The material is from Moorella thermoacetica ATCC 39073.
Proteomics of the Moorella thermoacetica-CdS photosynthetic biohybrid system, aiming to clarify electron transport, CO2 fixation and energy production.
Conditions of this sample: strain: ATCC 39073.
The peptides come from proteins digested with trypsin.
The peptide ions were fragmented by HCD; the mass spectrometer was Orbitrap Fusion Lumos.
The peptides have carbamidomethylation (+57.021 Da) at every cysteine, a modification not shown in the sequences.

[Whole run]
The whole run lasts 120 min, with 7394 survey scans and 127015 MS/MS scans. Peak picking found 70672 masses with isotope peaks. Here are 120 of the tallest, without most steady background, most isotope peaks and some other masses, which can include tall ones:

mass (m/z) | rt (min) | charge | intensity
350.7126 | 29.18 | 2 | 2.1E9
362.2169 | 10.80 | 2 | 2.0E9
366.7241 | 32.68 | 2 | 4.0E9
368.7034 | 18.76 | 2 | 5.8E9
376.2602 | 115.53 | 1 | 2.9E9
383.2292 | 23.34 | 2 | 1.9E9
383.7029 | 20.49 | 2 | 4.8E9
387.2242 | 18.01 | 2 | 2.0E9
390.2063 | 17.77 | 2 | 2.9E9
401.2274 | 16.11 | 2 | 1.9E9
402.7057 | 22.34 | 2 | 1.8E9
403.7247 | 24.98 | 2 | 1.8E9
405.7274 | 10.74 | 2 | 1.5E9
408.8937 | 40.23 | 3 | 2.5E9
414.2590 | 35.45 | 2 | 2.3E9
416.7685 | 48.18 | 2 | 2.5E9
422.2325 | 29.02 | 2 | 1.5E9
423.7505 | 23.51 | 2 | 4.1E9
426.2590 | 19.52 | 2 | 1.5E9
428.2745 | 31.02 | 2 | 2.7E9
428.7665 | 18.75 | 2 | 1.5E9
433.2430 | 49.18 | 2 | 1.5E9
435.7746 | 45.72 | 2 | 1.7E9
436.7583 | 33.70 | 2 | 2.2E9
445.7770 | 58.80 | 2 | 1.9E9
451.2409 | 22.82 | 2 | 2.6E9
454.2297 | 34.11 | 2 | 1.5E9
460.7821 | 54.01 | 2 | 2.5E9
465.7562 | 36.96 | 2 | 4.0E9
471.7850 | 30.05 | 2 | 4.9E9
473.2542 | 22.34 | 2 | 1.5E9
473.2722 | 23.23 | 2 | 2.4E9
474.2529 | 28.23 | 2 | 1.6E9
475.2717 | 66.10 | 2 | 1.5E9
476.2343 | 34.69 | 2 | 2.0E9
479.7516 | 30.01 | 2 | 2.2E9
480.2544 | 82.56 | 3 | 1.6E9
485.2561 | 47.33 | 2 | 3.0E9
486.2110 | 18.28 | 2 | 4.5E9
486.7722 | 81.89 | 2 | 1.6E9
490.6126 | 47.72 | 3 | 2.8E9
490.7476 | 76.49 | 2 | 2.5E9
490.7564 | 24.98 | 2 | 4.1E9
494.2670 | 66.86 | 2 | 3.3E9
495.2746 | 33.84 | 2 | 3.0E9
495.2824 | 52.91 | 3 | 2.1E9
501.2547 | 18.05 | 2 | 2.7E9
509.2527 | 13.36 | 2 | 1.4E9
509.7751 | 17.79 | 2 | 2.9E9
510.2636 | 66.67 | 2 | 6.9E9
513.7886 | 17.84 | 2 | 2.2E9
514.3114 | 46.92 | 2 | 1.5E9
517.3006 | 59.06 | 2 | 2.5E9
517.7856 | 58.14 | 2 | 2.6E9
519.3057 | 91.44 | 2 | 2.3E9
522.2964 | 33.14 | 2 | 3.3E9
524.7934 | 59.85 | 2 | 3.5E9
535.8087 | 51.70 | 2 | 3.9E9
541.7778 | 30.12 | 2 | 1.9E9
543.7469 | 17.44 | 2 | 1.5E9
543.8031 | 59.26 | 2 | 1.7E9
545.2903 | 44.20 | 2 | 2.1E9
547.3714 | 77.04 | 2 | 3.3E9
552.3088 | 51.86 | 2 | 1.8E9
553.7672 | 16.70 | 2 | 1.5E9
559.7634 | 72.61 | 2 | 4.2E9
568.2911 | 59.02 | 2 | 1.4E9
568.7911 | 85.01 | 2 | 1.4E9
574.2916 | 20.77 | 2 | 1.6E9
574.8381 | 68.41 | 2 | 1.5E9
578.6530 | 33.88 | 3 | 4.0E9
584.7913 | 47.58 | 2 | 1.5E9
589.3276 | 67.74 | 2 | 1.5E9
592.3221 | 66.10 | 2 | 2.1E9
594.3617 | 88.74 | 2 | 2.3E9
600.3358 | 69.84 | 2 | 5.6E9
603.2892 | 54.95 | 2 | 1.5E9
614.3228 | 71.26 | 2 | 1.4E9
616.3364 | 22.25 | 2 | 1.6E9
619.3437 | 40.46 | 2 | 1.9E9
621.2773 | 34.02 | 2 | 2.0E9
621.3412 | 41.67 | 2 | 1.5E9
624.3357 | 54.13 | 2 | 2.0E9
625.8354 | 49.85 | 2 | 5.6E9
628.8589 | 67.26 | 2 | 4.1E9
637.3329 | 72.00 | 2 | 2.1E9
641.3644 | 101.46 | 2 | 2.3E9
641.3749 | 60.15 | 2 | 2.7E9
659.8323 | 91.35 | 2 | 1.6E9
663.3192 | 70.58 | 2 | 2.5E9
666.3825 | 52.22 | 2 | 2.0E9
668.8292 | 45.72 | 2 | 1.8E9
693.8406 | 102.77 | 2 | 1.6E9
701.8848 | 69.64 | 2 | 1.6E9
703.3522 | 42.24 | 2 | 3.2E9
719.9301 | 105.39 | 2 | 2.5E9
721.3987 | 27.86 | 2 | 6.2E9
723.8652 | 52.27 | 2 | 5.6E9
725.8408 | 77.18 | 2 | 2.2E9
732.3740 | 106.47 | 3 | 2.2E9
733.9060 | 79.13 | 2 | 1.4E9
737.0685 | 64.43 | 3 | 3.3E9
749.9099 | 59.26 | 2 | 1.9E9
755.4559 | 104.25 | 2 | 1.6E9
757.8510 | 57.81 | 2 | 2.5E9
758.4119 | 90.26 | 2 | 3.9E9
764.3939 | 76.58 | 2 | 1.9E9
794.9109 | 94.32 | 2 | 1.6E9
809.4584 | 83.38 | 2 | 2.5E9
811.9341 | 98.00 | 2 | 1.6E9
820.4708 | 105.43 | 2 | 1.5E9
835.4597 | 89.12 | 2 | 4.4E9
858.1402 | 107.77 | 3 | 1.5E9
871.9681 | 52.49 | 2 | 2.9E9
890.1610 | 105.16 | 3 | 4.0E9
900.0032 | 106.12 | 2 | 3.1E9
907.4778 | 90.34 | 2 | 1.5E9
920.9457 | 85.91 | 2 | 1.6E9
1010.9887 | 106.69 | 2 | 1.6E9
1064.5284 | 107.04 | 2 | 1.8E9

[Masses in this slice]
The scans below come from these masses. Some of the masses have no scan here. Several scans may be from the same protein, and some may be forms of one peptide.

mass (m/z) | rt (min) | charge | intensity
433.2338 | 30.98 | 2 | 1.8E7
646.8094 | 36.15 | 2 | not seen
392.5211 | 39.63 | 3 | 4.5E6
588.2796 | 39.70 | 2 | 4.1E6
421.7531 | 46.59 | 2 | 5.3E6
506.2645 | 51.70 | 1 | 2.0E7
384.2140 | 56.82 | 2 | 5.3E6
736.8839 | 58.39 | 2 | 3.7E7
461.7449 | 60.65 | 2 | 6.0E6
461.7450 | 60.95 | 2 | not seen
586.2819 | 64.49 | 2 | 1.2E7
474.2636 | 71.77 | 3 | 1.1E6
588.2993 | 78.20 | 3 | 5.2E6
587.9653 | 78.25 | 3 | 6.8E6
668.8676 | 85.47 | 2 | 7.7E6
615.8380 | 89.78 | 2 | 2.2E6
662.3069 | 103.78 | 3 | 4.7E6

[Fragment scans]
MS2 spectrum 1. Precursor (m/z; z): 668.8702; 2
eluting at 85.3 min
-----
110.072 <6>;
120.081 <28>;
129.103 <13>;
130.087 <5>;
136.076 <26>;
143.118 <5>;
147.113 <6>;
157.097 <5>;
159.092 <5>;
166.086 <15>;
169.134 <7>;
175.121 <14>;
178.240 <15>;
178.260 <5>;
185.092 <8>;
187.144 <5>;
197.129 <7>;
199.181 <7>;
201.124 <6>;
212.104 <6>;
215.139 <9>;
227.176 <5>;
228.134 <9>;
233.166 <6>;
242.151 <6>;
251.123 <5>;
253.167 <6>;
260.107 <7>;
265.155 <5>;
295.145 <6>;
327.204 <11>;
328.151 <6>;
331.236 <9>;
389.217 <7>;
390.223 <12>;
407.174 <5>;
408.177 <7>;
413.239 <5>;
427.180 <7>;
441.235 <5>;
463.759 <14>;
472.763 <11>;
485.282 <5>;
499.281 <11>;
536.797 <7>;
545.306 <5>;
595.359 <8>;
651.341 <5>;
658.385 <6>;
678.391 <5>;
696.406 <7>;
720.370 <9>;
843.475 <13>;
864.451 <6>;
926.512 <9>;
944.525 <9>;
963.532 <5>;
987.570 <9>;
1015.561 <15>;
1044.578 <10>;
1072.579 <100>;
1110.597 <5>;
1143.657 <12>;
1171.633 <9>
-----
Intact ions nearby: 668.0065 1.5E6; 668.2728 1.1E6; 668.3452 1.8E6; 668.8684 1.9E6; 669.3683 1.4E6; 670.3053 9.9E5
Candidate sequences:
1. LRPVETFTAGVF | confident
Source protein: Heterodisulfide reductase subunit (Moth_0811, Q2RKB0)
Peak annotations: y1+ = 166.086 | y2+ = 265.155 | b5+ = 595.359 | b6+ = 696.406 | b7+ = 843.475 | b8+ = 944.525 | b8++ = 472.763 | b9+ = 1015.561 | b10+ = 1072.579 | b10++ = 536.797 | b2-NH3+ = 253.167 | b6-H2O+ = 678.391 | b7-H2O++ = 413.239 | b8-H2O+ = 926.512 | b8-H2O++ = 463.759 | b9-H2O++ = 499.281 | a9+ = 987.570 | GV-CO internal = 129.103 | GV internal = 157.097 | PV-CO internal = 169.134 | PV internal = 197.129 | AGV internal = 228.134 | F immonium = 120.081

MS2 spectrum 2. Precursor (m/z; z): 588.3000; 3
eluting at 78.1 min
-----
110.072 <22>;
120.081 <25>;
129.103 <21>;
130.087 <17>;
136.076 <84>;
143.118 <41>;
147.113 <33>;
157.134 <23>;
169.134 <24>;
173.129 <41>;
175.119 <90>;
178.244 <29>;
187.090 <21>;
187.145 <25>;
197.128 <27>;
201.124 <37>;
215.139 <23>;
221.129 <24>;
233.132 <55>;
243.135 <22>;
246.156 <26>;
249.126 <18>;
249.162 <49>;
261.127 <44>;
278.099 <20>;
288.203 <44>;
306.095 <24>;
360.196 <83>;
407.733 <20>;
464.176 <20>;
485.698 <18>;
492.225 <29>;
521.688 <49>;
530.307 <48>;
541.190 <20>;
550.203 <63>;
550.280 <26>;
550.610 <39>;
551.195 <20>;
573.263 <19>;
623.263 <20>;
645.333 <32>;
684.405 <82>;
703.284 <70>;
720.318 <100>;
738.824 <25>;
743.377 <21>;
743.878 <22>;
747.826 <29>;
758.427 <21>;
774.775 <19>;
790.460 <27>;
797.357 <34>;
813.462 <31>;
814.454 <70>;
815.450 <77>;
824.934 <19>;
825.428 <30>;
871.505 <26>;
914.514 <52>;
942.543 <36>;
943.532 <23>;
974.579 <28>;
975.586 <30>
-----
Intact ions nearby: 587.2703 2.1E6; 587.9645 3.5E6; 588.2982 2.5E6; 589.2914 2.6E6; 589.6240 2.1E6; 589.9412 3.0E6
Candidate sequences:
1. LYNEYHALIDGLANR at M+1 | tentative
2. LYN[Deamidated]EYHALIDGLANR | doubtful
The 1 Da shift has two readings: isotope or deamidation.
Source protein: DNA-3-methyladenine glycosylase III (Moth_1560, Q2RI70)
Peak annotations under the best match: y1+ = 175.119 | y3+ = 360.196 | y5+ = 530.307 | y6+ = 645.333 | y7+ = 758.427 | y8+ = 871.505 | y9+ = 942.543 | y13++ = 743.377 | b9-H2O++ = 550.280 | a2+ = 249.162 | H immonium = 110.072 | Y immonium = 136.076 | y13++ isotope = 743.878

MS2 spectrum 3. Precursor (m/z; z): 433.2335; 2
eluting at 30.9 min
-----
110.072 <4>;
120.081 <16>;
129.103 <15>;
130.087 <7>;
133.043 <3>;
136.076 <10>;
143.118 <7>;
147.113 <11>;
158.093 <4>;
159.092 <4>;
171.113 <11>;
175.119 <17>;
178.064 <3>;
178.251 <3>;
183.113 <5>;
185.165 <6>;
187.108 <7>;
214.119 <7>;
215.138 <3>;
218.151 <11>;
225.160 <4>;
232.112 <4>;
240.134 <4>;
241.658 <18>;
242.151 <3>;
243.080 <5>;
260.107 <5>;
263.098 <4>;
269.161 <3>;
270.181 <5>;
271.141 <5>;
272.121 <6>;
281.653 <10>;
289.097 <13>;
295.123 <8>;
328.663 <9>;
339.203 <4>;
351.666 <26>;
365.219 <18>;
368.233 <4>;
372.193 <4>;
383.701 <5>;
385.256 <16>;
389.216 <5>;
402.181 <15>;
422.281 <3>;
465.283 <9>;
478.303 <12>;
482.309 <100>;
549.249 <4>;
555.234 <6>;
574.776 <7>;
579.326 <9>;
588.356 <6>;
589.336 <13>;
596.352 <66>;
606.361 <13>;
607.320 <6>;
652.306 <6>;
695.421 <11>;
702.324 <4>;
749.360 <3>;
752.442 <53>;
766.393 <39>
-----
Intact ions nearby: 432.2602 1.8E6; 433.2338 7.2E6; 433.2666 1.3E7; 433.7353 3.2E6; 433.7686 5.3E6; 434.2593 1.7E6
Candidate sequences:
1. VCQLFAK | confident
Source protein: Heterodisulfide reductase subunit (Moth_0811, Q2RKB0)
Peak annotations: y1+ = 147.113 | y2+ = 218.151 | y3+ = 365.219 | y4+ = 478.303 | y5+ = 606.361 | y6+ = 766.393 | y6++ = 383.701 | b2+ = 260.107 | y1-H2O+ = 129.103 | y1-NH3+ = 130.087 | y5-NH3+ = 589.336 | y6-NH3+ = 749.360 | b6-NH3+ = 702.324 | a2+ = 232.112 | QLF internal = 389.216 | CQL internal = 402.181 | CQLF internal = 549.249 | F immonium = 120.081 | C(cam) immonium = 133.043
Further peaks fit a co-eluting peptide: LGVNPPIR (2+, m/z 433.27): b2+ = 171.113 | y1+ = 175.119 | b3+ = 270.181 | y3+ = 385.256 | y4+ = 482.309 | y5+ = 596.352 | y6+ = 695.421 | y7+ = 752.442

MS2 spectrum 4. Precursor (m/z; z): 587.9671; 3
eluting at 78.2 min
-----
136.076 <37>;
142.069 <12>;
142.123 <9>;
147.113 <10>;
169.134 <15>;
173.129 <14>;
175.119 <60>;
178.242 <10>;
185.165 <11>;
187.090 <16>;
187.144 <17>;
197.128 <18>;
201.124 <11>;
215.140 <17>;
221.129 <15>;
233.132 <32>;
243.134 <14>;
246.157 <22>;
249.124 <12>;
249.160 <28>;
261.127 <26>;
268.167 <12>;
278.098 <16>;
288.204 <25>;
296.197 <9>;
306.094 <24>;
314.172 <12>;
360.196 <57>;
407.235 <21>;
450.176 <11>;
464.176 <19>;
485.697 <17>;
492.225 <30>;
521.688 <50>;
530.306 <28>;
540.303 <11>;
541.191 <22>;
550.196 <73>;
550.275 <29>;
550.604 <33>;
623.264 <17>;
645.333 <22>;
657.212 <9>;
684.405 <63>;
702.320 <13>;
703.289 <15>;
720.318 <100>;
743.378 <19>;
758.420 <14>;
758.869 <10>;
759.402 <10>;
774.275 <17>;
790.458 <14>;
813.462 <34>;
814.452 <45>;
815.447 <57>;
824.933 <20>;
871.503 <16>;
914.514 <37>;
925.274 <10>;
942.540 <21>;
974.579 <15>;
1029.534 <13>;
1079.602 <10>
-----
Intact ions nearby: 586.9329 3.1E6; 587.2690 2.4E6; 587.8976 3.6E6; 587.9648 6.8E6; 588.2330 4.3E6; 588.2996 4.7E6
Candidate sequences:
1. LYNEYHALIDGLANR | confident
Source protein: DNA-3-methyladenine glycosylase III (Moth_1560, Q2RI70)
Peak annotations: y1+ = 175.119 | y3+ = 360.196 | y5+ = 530.306 | y6+ = 645.333 | y7+ = 758.420 | y8+ = 871.503 | y9+ = 942.540 | y10+ = 1079.602 | y10++ = 540.303 | y13++ = 743.378 | y14+++ = 550.275 | a2+ = 249.160 | Y immonium = 136.076

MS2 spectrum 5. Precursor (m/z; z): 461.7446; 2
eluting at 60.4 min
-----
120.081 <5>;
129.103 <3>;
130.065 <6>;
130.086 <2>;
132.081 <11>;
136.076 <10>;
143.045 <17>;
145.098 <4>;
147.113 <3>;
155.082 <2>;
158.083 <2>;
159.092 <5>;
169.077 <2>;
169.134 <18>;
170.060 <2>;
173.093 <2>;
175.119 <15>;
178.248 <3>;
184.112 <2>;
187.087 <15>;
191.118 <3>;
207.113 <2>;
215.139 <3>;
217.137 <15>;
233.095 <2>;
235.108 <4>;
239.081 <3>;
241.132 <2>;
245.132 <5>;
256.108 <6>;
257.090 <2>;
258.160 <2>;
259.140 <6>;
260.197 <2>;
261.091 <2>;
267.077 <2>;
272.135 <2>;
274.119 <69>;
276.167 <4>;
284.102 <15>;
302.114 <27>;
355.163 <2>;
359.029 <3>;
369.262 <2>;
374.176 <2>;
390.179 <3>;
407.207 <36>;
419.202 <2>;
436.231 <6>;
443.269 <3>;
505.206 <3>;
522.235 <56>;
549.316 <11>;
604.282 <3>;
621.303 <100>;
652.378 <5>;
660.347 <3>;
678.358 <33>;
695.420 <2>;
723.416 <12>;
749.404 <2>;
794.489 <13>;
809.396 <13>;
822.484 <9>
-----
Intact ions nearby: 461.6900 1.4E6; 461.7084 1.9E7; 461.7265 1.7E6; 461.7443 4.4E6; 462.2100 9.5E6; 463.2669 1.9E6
Candidate sequences:
1. LMEIFNR | confident
Source protein: DNA-3-methyladenine glycosylase III (Moth_1560, Q2RI70)
Peak annotations: y1+ = 175.119 | y3+ = 436.231 | y4+ = 549.316 | y5+ = 678.358 | y6+ = 809.396 | b2+ = 245.132 | b3+ = 374.176 | y2-NH3+ = 272.135 | y3-NH3+ = 419.202 | y5-H2O+ = 660.347 | a2+ = 217.137 | F immonium = 120.081

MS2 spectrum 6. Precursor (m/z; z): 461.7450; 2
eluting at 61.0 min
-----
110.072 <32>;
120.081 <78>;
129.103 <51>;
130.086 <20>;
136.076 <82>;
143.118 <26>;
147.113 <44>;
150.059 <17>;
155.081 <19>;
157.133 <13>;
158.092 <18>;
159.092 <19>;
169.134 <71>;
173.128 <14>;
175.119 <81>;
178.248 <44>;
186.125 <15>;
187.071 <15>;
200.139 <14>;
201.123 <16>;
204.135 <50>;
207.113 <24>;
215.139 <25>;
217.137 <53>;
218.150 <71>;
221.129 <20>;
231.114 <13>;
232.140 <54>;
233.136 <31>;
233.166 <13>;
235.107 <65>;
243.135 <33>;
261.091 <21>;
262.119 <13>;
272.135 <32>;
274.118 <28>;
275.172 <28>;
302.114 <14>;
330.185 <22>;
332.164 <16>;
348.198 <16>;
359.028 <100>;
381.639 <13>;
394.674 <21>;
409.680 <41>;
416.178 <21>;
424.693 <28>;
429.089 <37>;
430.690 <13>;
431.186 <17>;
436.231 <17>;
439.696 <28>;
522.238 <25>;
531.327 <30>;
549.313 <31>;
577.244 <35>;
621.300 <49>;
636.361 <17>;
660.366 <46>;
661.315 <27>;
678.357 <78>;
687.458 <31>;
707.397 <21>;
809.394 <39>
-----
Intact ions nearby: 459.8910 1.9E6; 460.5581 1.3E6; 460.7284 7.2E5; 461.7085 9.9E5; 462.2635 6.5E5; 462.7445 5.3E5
Same precursor as scan 5. The peaks in common include that scan's y1+, y3+, y4+, y5+ and y6+.
Candidate sequences:
1. LMEIFNR | confident
Source protein: DNA-3-methyladenine glycosylase III (Moth_1560, Q2RI70)
Peak annotations: y1+ = 175.119 | y3+ = 436.231 | y4+ = 549.313 | y5+ = 678.357 | y6+ = 809.394 | y1-NH3+ = 158.092 | y2-NH3+ = 272.135 | a2+ = 217.137 | F immonium = 120.081

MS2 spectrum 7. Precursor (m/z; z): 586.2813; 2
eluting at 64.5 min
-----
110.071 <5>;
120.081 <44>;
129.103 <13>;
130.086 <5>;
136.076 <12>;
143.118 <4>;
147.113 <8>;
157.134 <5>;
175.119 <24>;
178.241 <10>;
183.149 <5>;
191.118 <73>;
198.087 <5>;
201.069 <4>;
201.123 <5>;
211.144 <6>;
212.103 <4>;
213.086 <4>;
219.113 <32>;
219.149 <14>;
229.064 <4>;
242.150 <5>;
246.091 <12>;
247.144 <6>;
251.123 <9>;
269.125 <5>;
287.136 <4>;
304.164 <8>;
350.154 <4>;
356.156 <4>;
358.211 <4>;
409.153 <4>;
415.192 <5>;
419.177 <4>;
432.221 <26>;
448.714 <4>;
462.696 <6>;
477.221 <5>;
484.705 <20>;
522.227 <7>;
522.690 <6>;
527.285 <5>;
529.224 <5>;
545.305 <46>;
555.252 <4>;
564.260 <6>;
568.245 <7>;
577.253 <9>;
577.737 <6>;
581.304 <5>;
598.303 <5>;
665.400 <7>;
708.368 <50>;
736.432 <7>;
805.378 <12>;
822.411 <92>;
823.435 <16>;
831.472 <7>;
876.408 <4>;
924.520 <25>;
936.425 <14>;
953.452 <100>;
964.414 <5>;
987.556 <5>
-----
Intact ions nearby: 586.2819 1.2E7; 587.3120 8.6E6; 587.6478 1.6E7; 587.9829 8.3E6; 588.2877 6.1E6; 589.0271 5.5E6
Candidate sequences:
1. AFMNYLQER | confident
Source protein: DNA-3-methyladenine glycosylase III (Moth_1560, Q2RI70)
Peak annotations: y1+ = 175.119 | y2+ = 304.164 | y3+ = 432.221 | y4+ = 545.305 | y5+ = 708.368 | y6+ = 822.411 | y7+ = 953.452 | b2+ = 219.113 | b3+ = 350.154 | y2-NH3+ = 287.136 | y3-NH3+ = 415.192 | y6-NH3+ = 805.378 | y7-NH3+ = 936.425 | a2+ = 191.118 | LQ internal = 242.150 | MN internal = 246.091 | MNY internal = 409.153 | F immonium = 120.081 | Y immonium = 136.076

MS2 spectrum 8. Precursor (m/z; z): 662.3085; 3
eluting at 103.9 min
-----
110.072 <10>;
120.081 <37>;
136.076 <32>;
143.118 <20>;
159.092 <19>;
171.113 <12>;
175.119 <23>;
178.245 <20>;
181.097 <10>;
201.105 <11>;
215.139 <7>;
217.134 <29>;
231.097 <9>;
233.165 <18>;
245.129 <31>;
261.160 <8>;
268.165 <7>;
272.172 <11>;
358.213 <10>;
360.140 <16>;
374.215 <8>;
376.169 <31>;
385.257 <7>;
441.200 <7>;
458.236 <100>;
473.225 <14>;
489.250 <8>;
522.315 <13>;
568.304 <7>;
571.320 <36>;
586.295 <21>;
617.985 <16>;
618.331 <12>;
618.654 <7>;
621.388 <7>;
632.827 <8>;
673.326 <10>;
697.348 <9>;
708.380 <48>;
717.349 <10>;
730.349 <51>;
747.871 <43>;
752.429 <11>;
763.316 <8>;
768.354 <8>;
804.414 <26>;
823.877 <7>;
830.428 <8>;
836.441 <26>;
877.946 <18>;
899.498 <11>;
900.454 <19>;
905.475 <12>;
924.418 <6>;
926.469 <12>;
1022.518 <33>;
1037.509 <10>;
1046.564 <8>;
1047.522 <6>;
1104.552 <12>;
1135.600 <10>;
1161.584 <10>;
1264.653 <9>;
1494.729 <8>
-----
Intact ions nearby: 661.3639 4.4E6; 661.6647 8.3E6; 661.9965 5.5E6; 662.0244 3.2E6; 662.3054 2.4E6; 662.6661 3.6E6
Candidate sequences:
1. ASYQDMQDFFMVHLPR | confident
Source protein: DNA-3-methyladenine glycosylase III (Moth_1560, Q2RI70)
Peak annotations: y1+ = 175.119 | y2+ = 272.172 | y3+ = 385.257 | y4+ = 522.315 | y5+ = 621.388 | y6+ = 752.429 | y7+ = 899.498 | y8+ = 1046.564 | y9+ = 1161.584 | y12++ = 768.354 | y13-NH3++ = 823.877 | H immonium = 110.072 | F immonium = 120.081 | Y immonium = 136.076
Further peaks fit a co-eluting peptide: AVTDLPLGIGFGIGSPDQAR (3+, m/z 662.03): b2+ = 171.113 | y3+ = 374.215 | y5+ = 586.295 | y6+ = 673.326 | y7+ = 730.349 | y9+ = 900.454 | y10+ = 1047.522 | y11+ = 1104.552

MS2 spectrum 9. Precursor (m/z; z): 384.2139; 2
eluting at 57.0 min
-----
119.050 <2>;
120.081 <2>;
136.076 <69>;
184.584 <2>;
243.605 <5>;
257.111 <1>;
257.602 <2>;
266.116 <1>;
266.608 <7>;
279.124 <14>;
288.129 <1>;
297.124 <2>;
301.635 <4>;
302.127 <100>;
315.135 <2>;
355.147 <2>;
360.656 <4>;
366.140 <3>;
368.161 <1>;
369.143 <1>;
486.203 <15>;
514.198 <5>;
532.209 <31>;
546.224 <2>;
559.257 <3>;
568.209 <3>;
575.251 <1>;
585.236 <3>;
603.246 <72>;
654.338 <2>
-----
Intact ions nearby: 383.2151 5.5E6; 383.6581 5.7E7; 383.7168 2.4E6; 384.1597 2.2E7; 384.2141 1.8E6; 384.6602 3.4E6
Candidate sequences:
1. LGFFGAR | tentative
Source protein: DNA-3-methyladenine glycosylase III (Moth_1560, Q2RI70), if the peptide is right
Peak annotations: y6+ = 654.338 | F immonium = 120.081

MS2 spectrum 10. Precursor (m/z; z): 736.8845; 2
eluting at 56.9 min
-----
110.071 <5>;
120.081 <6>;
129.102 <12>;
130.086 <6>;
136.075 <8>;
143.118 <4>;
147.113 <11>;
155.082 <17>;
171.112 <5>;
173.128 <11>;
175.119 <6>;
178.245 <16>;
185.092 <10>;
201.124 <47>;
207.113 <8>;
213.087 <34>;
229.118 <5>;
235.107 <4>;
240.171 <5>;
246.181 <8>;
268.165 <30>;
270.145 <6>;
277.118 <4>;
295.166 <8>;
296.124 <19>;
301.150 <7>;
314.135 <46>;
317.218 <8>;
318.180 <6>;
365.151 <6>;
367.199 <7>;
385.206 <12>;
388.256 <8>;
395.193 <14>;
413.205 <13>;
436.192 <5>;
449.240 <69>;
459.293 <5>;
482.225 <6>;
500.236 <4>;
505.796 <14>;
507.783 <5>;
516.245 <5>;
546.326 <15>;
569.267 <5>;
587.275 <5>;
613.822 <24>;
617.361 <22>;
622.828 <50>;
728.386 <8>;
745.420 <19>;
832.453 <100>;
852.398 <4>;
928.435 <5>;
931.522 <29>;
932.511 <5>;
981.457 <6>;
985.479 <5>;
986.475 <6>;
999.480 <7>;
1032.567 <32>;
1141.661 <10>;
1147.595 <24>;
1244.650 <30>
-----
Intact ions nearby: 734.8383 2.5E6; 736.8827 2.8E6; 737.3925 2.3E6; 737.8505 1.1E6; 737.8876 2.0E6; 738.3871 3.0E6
Candidate sequences:
1. DIPDTVSQASAAAVK | confident
Source protein: Heterodisulfide reductase subunit (Moth_0811, Q2RKB0)
Peak annotations: y1+ = 147.113 | y2+ = 246.181 | y3+ = 317.218 | y4+ = 388.256 | y5+ = 459.293 | y6+ = 546.326 | y7+ = 617.361 | y8+ = 745.420 | y9+ = 832.453 | y10+ = 931.522 | y11+ = 1032.567 | y12+ = 1147.595 | y13+ = 1244.650 | y13++ = 622.828 | b2+ = 229.118 | y1-H2O+ = 129.102 | y1-NH3+ = 130.086 | y11-H2O++ = 507.783 | y13-H2O++ = 613.822 | a2+ = 201.124 | AV-CO internal = 143.118 | AV internal = 171.112 | PD-CO internal = 185.092 | PD internal = 213.087 | PDT-H2O internal = 296.124 | ASAA internal = 301.150 | PDT internal = 314.135 | PDTV internal = 413.205 | PDTVS internal = 500.236

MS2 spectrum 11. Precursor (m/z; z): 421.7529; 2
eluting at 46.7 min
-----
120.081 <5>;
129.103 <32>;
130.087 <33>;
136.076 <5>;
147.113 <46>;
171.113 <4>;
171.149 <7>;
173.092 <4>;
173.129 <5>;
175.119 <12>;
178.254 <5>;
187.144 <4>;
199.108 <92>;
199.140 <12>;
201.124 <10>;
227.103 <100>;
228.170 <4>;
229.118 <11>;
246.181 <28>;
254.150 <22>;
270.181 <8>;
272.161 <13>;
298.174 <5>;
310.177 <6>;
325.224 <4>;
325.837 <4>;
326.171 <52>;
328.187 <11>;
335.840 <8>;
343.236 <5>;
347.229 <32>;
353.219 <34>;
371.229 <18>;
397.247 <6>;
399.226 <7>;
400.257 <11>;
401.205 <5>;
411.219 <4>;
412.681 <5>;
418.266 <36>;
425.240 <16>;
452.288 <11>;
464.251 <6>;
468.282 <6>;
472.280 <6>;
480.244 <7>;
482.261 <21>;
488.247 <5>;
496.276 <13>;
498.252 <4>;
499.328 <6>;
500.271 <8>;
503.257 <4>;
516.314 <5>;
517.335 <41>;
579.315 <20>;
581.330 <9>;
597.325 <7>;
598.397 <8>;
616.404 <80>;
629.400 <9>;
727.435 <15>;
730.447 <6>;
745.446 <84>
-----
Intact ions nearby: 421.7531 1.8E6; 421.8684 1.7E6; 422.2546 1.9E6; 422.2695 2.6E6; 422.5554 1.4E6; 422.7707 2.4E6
Candidate sequences:
1. GLITDPVK | tentative
Source protein: Endo-1,4-beta-xylanase A (xynA1_4, A0A1J5JRM8, Neomoorella thermoacetica), if the peptide is right
Peak annotations: y1+ = 147.113 | y2+ = 246.181 | y3+ = 343.236 | b2+ = 171.113 | b5+ = 500.271 | b6+ = 597.325 | y1-H2O+ = 129.103 | y1-NH3+ = 130.087 | y2-H2O+ = 228.170 | y3-H2O+ = 325.224 | y6-NH3++ = 328.187 | b5-H2O+ = 482.261 | b6-H2O+ = 579.315 | a5+ = 472.280

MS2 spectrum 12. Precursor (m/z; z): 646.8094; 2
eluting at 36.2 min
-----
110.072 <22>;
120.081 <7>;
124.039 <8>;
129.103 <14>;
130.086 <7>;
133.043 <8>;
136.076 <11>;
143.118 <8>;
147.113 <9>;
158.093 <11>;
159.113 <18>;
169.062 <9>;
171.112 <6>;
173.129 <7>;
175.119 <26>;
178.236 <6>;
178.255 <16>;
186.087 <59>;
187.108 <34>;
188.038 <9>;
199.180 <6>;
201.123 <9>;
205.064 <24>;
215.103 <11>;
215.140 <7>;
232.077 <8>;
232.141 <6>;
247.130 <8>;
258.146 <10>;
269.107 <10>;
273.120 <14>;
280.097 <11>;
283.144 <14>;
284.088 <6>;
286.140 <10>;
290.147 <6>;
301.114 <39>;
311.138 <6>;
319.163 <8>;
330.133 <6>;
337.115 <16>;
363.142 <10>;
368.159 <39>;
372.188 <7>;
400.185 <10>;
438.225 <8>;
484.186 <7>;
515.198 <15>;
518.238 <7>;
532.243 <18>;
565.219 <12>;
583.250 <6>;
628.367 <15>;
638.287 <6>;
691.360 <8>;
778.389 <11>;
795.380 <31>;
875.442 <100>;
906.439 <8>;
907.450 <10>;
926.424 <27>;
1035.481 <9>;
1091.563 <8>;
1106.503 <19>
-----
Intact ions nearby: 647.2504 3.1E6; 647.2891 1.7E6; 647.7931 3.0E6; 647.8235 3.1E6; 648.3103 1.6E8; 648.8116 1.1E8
Candidate sequences:
1. SVACPSSAMNLR | confident
Source protein: Heterodisulfide reductase subunit (Moth_0811, Q2RKB0)
Peak annotations: y1+ = 175.119 | y6+ = 691.360 | y7+ = 778.389 | y8+ = 875.442 | y8++ = 438.225 | y9+ = 1035.481 | y9++ = 518.238 | y10+ = 1106.503 | b2+ = 187.108 | b3+ = 258.146 | y1-NH3+ = 158.093 | a2+ = 159.113 | p-NH3++ = 638.287 | C(cam) immonium = 133.043

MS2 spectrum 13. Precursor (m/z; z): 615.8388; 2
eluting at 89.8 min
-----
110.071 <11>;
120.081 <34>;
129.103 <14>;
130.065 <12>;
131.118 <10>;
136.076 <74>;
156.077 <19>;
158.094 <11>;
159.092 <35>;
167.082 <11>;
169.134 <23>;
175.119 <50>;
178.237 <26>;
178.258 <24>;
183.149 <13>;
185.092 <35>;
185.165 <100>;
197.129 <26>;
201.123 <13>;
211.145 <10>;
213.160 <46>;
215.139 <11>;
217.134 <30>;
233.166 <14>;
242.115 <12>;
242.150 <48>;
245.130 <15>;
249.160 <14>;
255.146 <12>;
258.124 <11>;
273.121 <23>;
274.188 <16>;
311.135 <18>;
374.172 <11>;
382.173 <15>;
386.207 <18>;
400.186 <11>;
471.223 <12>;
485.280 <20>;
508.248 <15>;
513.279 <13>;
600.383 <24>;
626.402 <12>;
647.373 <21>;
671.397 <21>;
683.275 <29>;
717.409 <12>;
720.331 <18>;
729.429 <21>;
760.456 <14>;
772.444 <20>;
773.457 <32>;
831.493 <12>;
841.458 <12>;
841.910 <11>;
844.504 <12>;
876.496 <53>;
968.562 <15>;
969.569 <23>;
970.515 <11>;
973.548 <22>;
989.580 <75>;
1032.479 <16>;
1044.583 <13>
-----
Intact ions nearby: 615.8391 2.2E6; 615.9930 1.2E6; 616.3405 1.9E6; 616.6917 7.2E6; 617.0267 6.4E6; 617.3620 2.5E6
Candidate sequences:
1. WAEAFAIGPLR | confident
Source protein: Glutamate--cysteine ligase (Moth_0454, Q2RLA4)
Peak annotations: y1+ = 175.119 | y6+ = 626.402 | y8+ = 844.504 | y9+ = 973.548 | y10+ = 1044.583 | b2+ = 258.124 | y1-NH3+ = 158.094 | F immonium = 120.081 | W immonium = 159.092
Further peaks fit a co-eluting peptide: IQIFEGVVIGR (2+, m/z 615.87): b2+ = 242.150 | y6+ = 600.383 | y7+ = 729.429 | y8+ = 876.496 | y9+ = 989.580

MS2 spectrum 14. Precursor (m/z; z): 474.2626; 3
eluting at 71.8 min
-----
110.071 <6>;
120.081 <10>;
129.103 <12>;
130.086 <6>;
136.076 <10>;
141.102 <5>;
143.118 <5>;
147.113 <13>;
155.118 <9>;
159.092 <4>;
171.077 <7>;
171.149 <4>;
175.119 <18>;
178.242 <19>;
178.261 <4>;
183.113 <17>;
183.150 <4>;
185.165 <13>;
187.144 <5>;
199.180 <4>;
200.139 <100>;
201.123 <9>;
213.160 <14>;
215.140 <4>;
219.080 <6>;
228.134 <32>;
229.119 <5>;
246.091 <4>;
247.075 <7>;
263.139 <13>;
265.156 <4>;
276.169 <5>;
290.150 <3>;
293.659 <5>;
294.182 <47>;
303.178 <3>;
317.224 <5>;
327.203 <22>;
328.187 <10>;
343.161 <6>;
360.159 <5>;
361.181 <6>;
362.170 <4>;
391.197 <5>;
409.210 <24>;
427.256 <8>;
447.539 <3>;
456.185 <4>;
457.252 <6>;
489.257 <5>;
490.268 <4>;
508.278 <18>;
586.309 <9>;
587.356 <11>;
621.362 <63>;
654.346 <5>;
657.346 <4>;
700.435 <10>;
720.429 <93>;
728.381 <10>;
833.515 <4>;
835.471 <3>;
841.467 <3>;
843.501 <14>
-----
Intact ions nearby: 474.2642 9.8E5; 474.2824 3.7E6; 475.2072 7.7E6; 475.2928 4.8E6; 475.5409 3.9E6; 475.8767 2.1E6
Candidate sequences:
1. LTLDHLAAPWGAR | fairly confident
Source protein: GHMP kinase (Moth_1103, Q2RJH2)
Peak annotations: y1+ = 175.119 | y3+ = 303.178 | y4+ = 489.257 | y5+ = 586.309 | y5++ = 293.659 | y6+ = 657.346 | y7+ = 728.381 | y8+ = 841.467 | y12++ = 654.346 | b2+ = 215.140 | b8+ = 835.471 | a2+ = 187.144 | H immonium = 110.071 | W immonium = 159.092

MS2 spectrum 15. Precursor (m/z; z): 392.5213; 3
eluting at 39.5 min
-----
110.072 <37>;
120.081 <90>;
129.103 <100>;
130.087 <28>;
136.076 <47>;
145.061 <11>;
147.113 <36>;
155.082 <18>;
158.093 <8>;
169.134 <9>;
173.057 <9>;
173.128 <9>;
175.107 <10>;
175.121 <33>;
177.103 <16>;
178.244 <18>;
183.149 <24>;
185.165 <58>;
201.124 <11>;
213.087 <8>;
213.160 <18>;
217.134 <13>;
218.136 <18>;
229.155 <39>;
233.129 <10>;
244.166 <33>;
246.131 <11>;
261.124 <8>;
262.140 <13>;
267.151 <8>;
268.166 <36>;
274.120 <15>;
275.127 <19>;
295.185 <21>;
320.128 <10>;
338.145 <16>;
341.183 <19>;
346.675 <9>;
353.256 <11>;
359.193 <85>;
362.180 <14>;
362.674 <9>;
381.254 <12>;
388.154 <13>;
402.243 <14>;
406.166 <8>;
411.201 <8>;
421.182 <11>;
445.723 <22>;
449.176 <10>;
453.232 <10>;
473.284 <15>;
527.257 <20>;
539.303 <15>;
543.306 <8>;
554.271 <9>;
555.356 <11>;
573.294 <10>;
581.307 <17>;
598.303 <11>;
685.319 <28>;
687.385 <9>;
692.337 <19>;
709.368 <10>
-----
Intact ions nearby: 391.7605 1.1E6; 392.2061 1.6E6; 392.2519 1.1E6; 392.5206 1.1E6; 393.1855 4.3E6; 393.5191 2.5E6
Candidate sequences:
1. DGFFQEAHPK | confident
Source protein: Heterodisulfide reductase subunit (Moth_0811, Q2RKB0)
Peak annotations: y1+ = 147.113 | y2+ = 244.166 | y5+ = 581.307 | y6+ = 709.368 | b2+ = 173.057 | b3+ = 320.128 | y1-H2O+ = 129.103 | y1-NH3+ = 130.087 | y6-NH3+ = 692.337 | y6-NH3++ = 346.675 | b4-H2O+ = 449.176 | a2+ = 145.061 | EAH internal = 338.145 | H immonium = 110.072 | F immonium = 120.081

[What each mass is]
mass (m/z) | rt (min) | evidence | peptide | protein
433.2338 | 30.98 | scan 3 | VCQLFAK | Heterodisulfide reductase subunit (Q2RKB0)
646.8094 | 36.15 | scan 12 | SVACPSSAMNLR | Heterodisulfide reductase subunit (Q2RKB0)
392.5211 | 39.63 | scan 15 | DGFFQEAHPK | Heterodisulfide reductase subunit (Q2RKB0)
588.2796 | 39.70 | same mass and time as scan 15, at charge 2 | DGFFQEAHPK | Heterodisulfide reductase subunit (Q2RKB0)
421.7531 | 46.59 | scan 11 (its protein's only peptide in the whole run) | GLITDPVK (only a guess) | Endo-1,4-beta-xylanase A (A0A1J5JRM8), if the peptide is right (rests on one peptide)
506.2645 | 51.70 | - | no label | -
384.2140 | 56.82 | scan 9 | LGFFGAR (uncertain) | DNA-3-methyladenine glycosylase III (Q2RI70), if the peptide is right
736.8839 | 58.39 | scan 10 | DIPDTVSQASAAAVK | Heterodisulfide reductase subunit (Q2RKB0)
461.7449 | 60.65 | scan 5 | LMEIFNR | DNA-3-methyladenine glycosylase III (Q2RI70)
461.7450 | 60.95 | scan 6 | LMEIFNR | DNA-3-methyladenine glycosylase III (Q2RI70)
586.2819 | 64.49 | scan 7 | AFMNYLQER | DNA-3-methyladenine glycosylase III (Q2RI70)
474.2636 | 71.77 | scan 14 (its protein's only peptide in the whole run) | LTLDHLAAPWGAR | GHMP kinase (Q2RJH2) (rests on one peptide)
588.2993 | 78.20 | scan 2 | LYNEYHALIDGLANR at M+1 (uncertain) | DNA-3-methyladenine glycosylase III (Q2RI70)
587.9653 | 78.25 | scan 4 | LYNEYHALIDGLANR | DNA-3-methyladenine glycosylase III (Q2RI70)
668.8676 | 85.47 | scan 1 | LRPVETFTAGVF | Heterodisulfide reductase subunit (Q2RKB0)
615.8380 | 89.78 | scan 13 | WAEAFAIGPLR | Glutamate--cysteine ligase (Q2RLA4)
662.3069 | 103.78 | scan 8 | ASYQDMQDFFMVHLPR | DNA-3-methyladenine glycosylase III (Q2RI70)

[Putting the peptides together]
- Scans 1, 3, 10, 12 and 15: 5 peptides of Heterodisulfide reductase subunit (Moth_0811, Q2RKB0). These scans cover residues 516-537, 547-568 and 633-644 of its 660 residues.
- Scans 2, 4, 5, 6, 7 and 8: 4 peptides of DNA-3-methyladenine glycosylase III (Moth_1560, Q2RI70). These scans cover residues 29-35, 114-122, 186-201 and 205-219 of its 257 residues. Scan 9 may belong here too.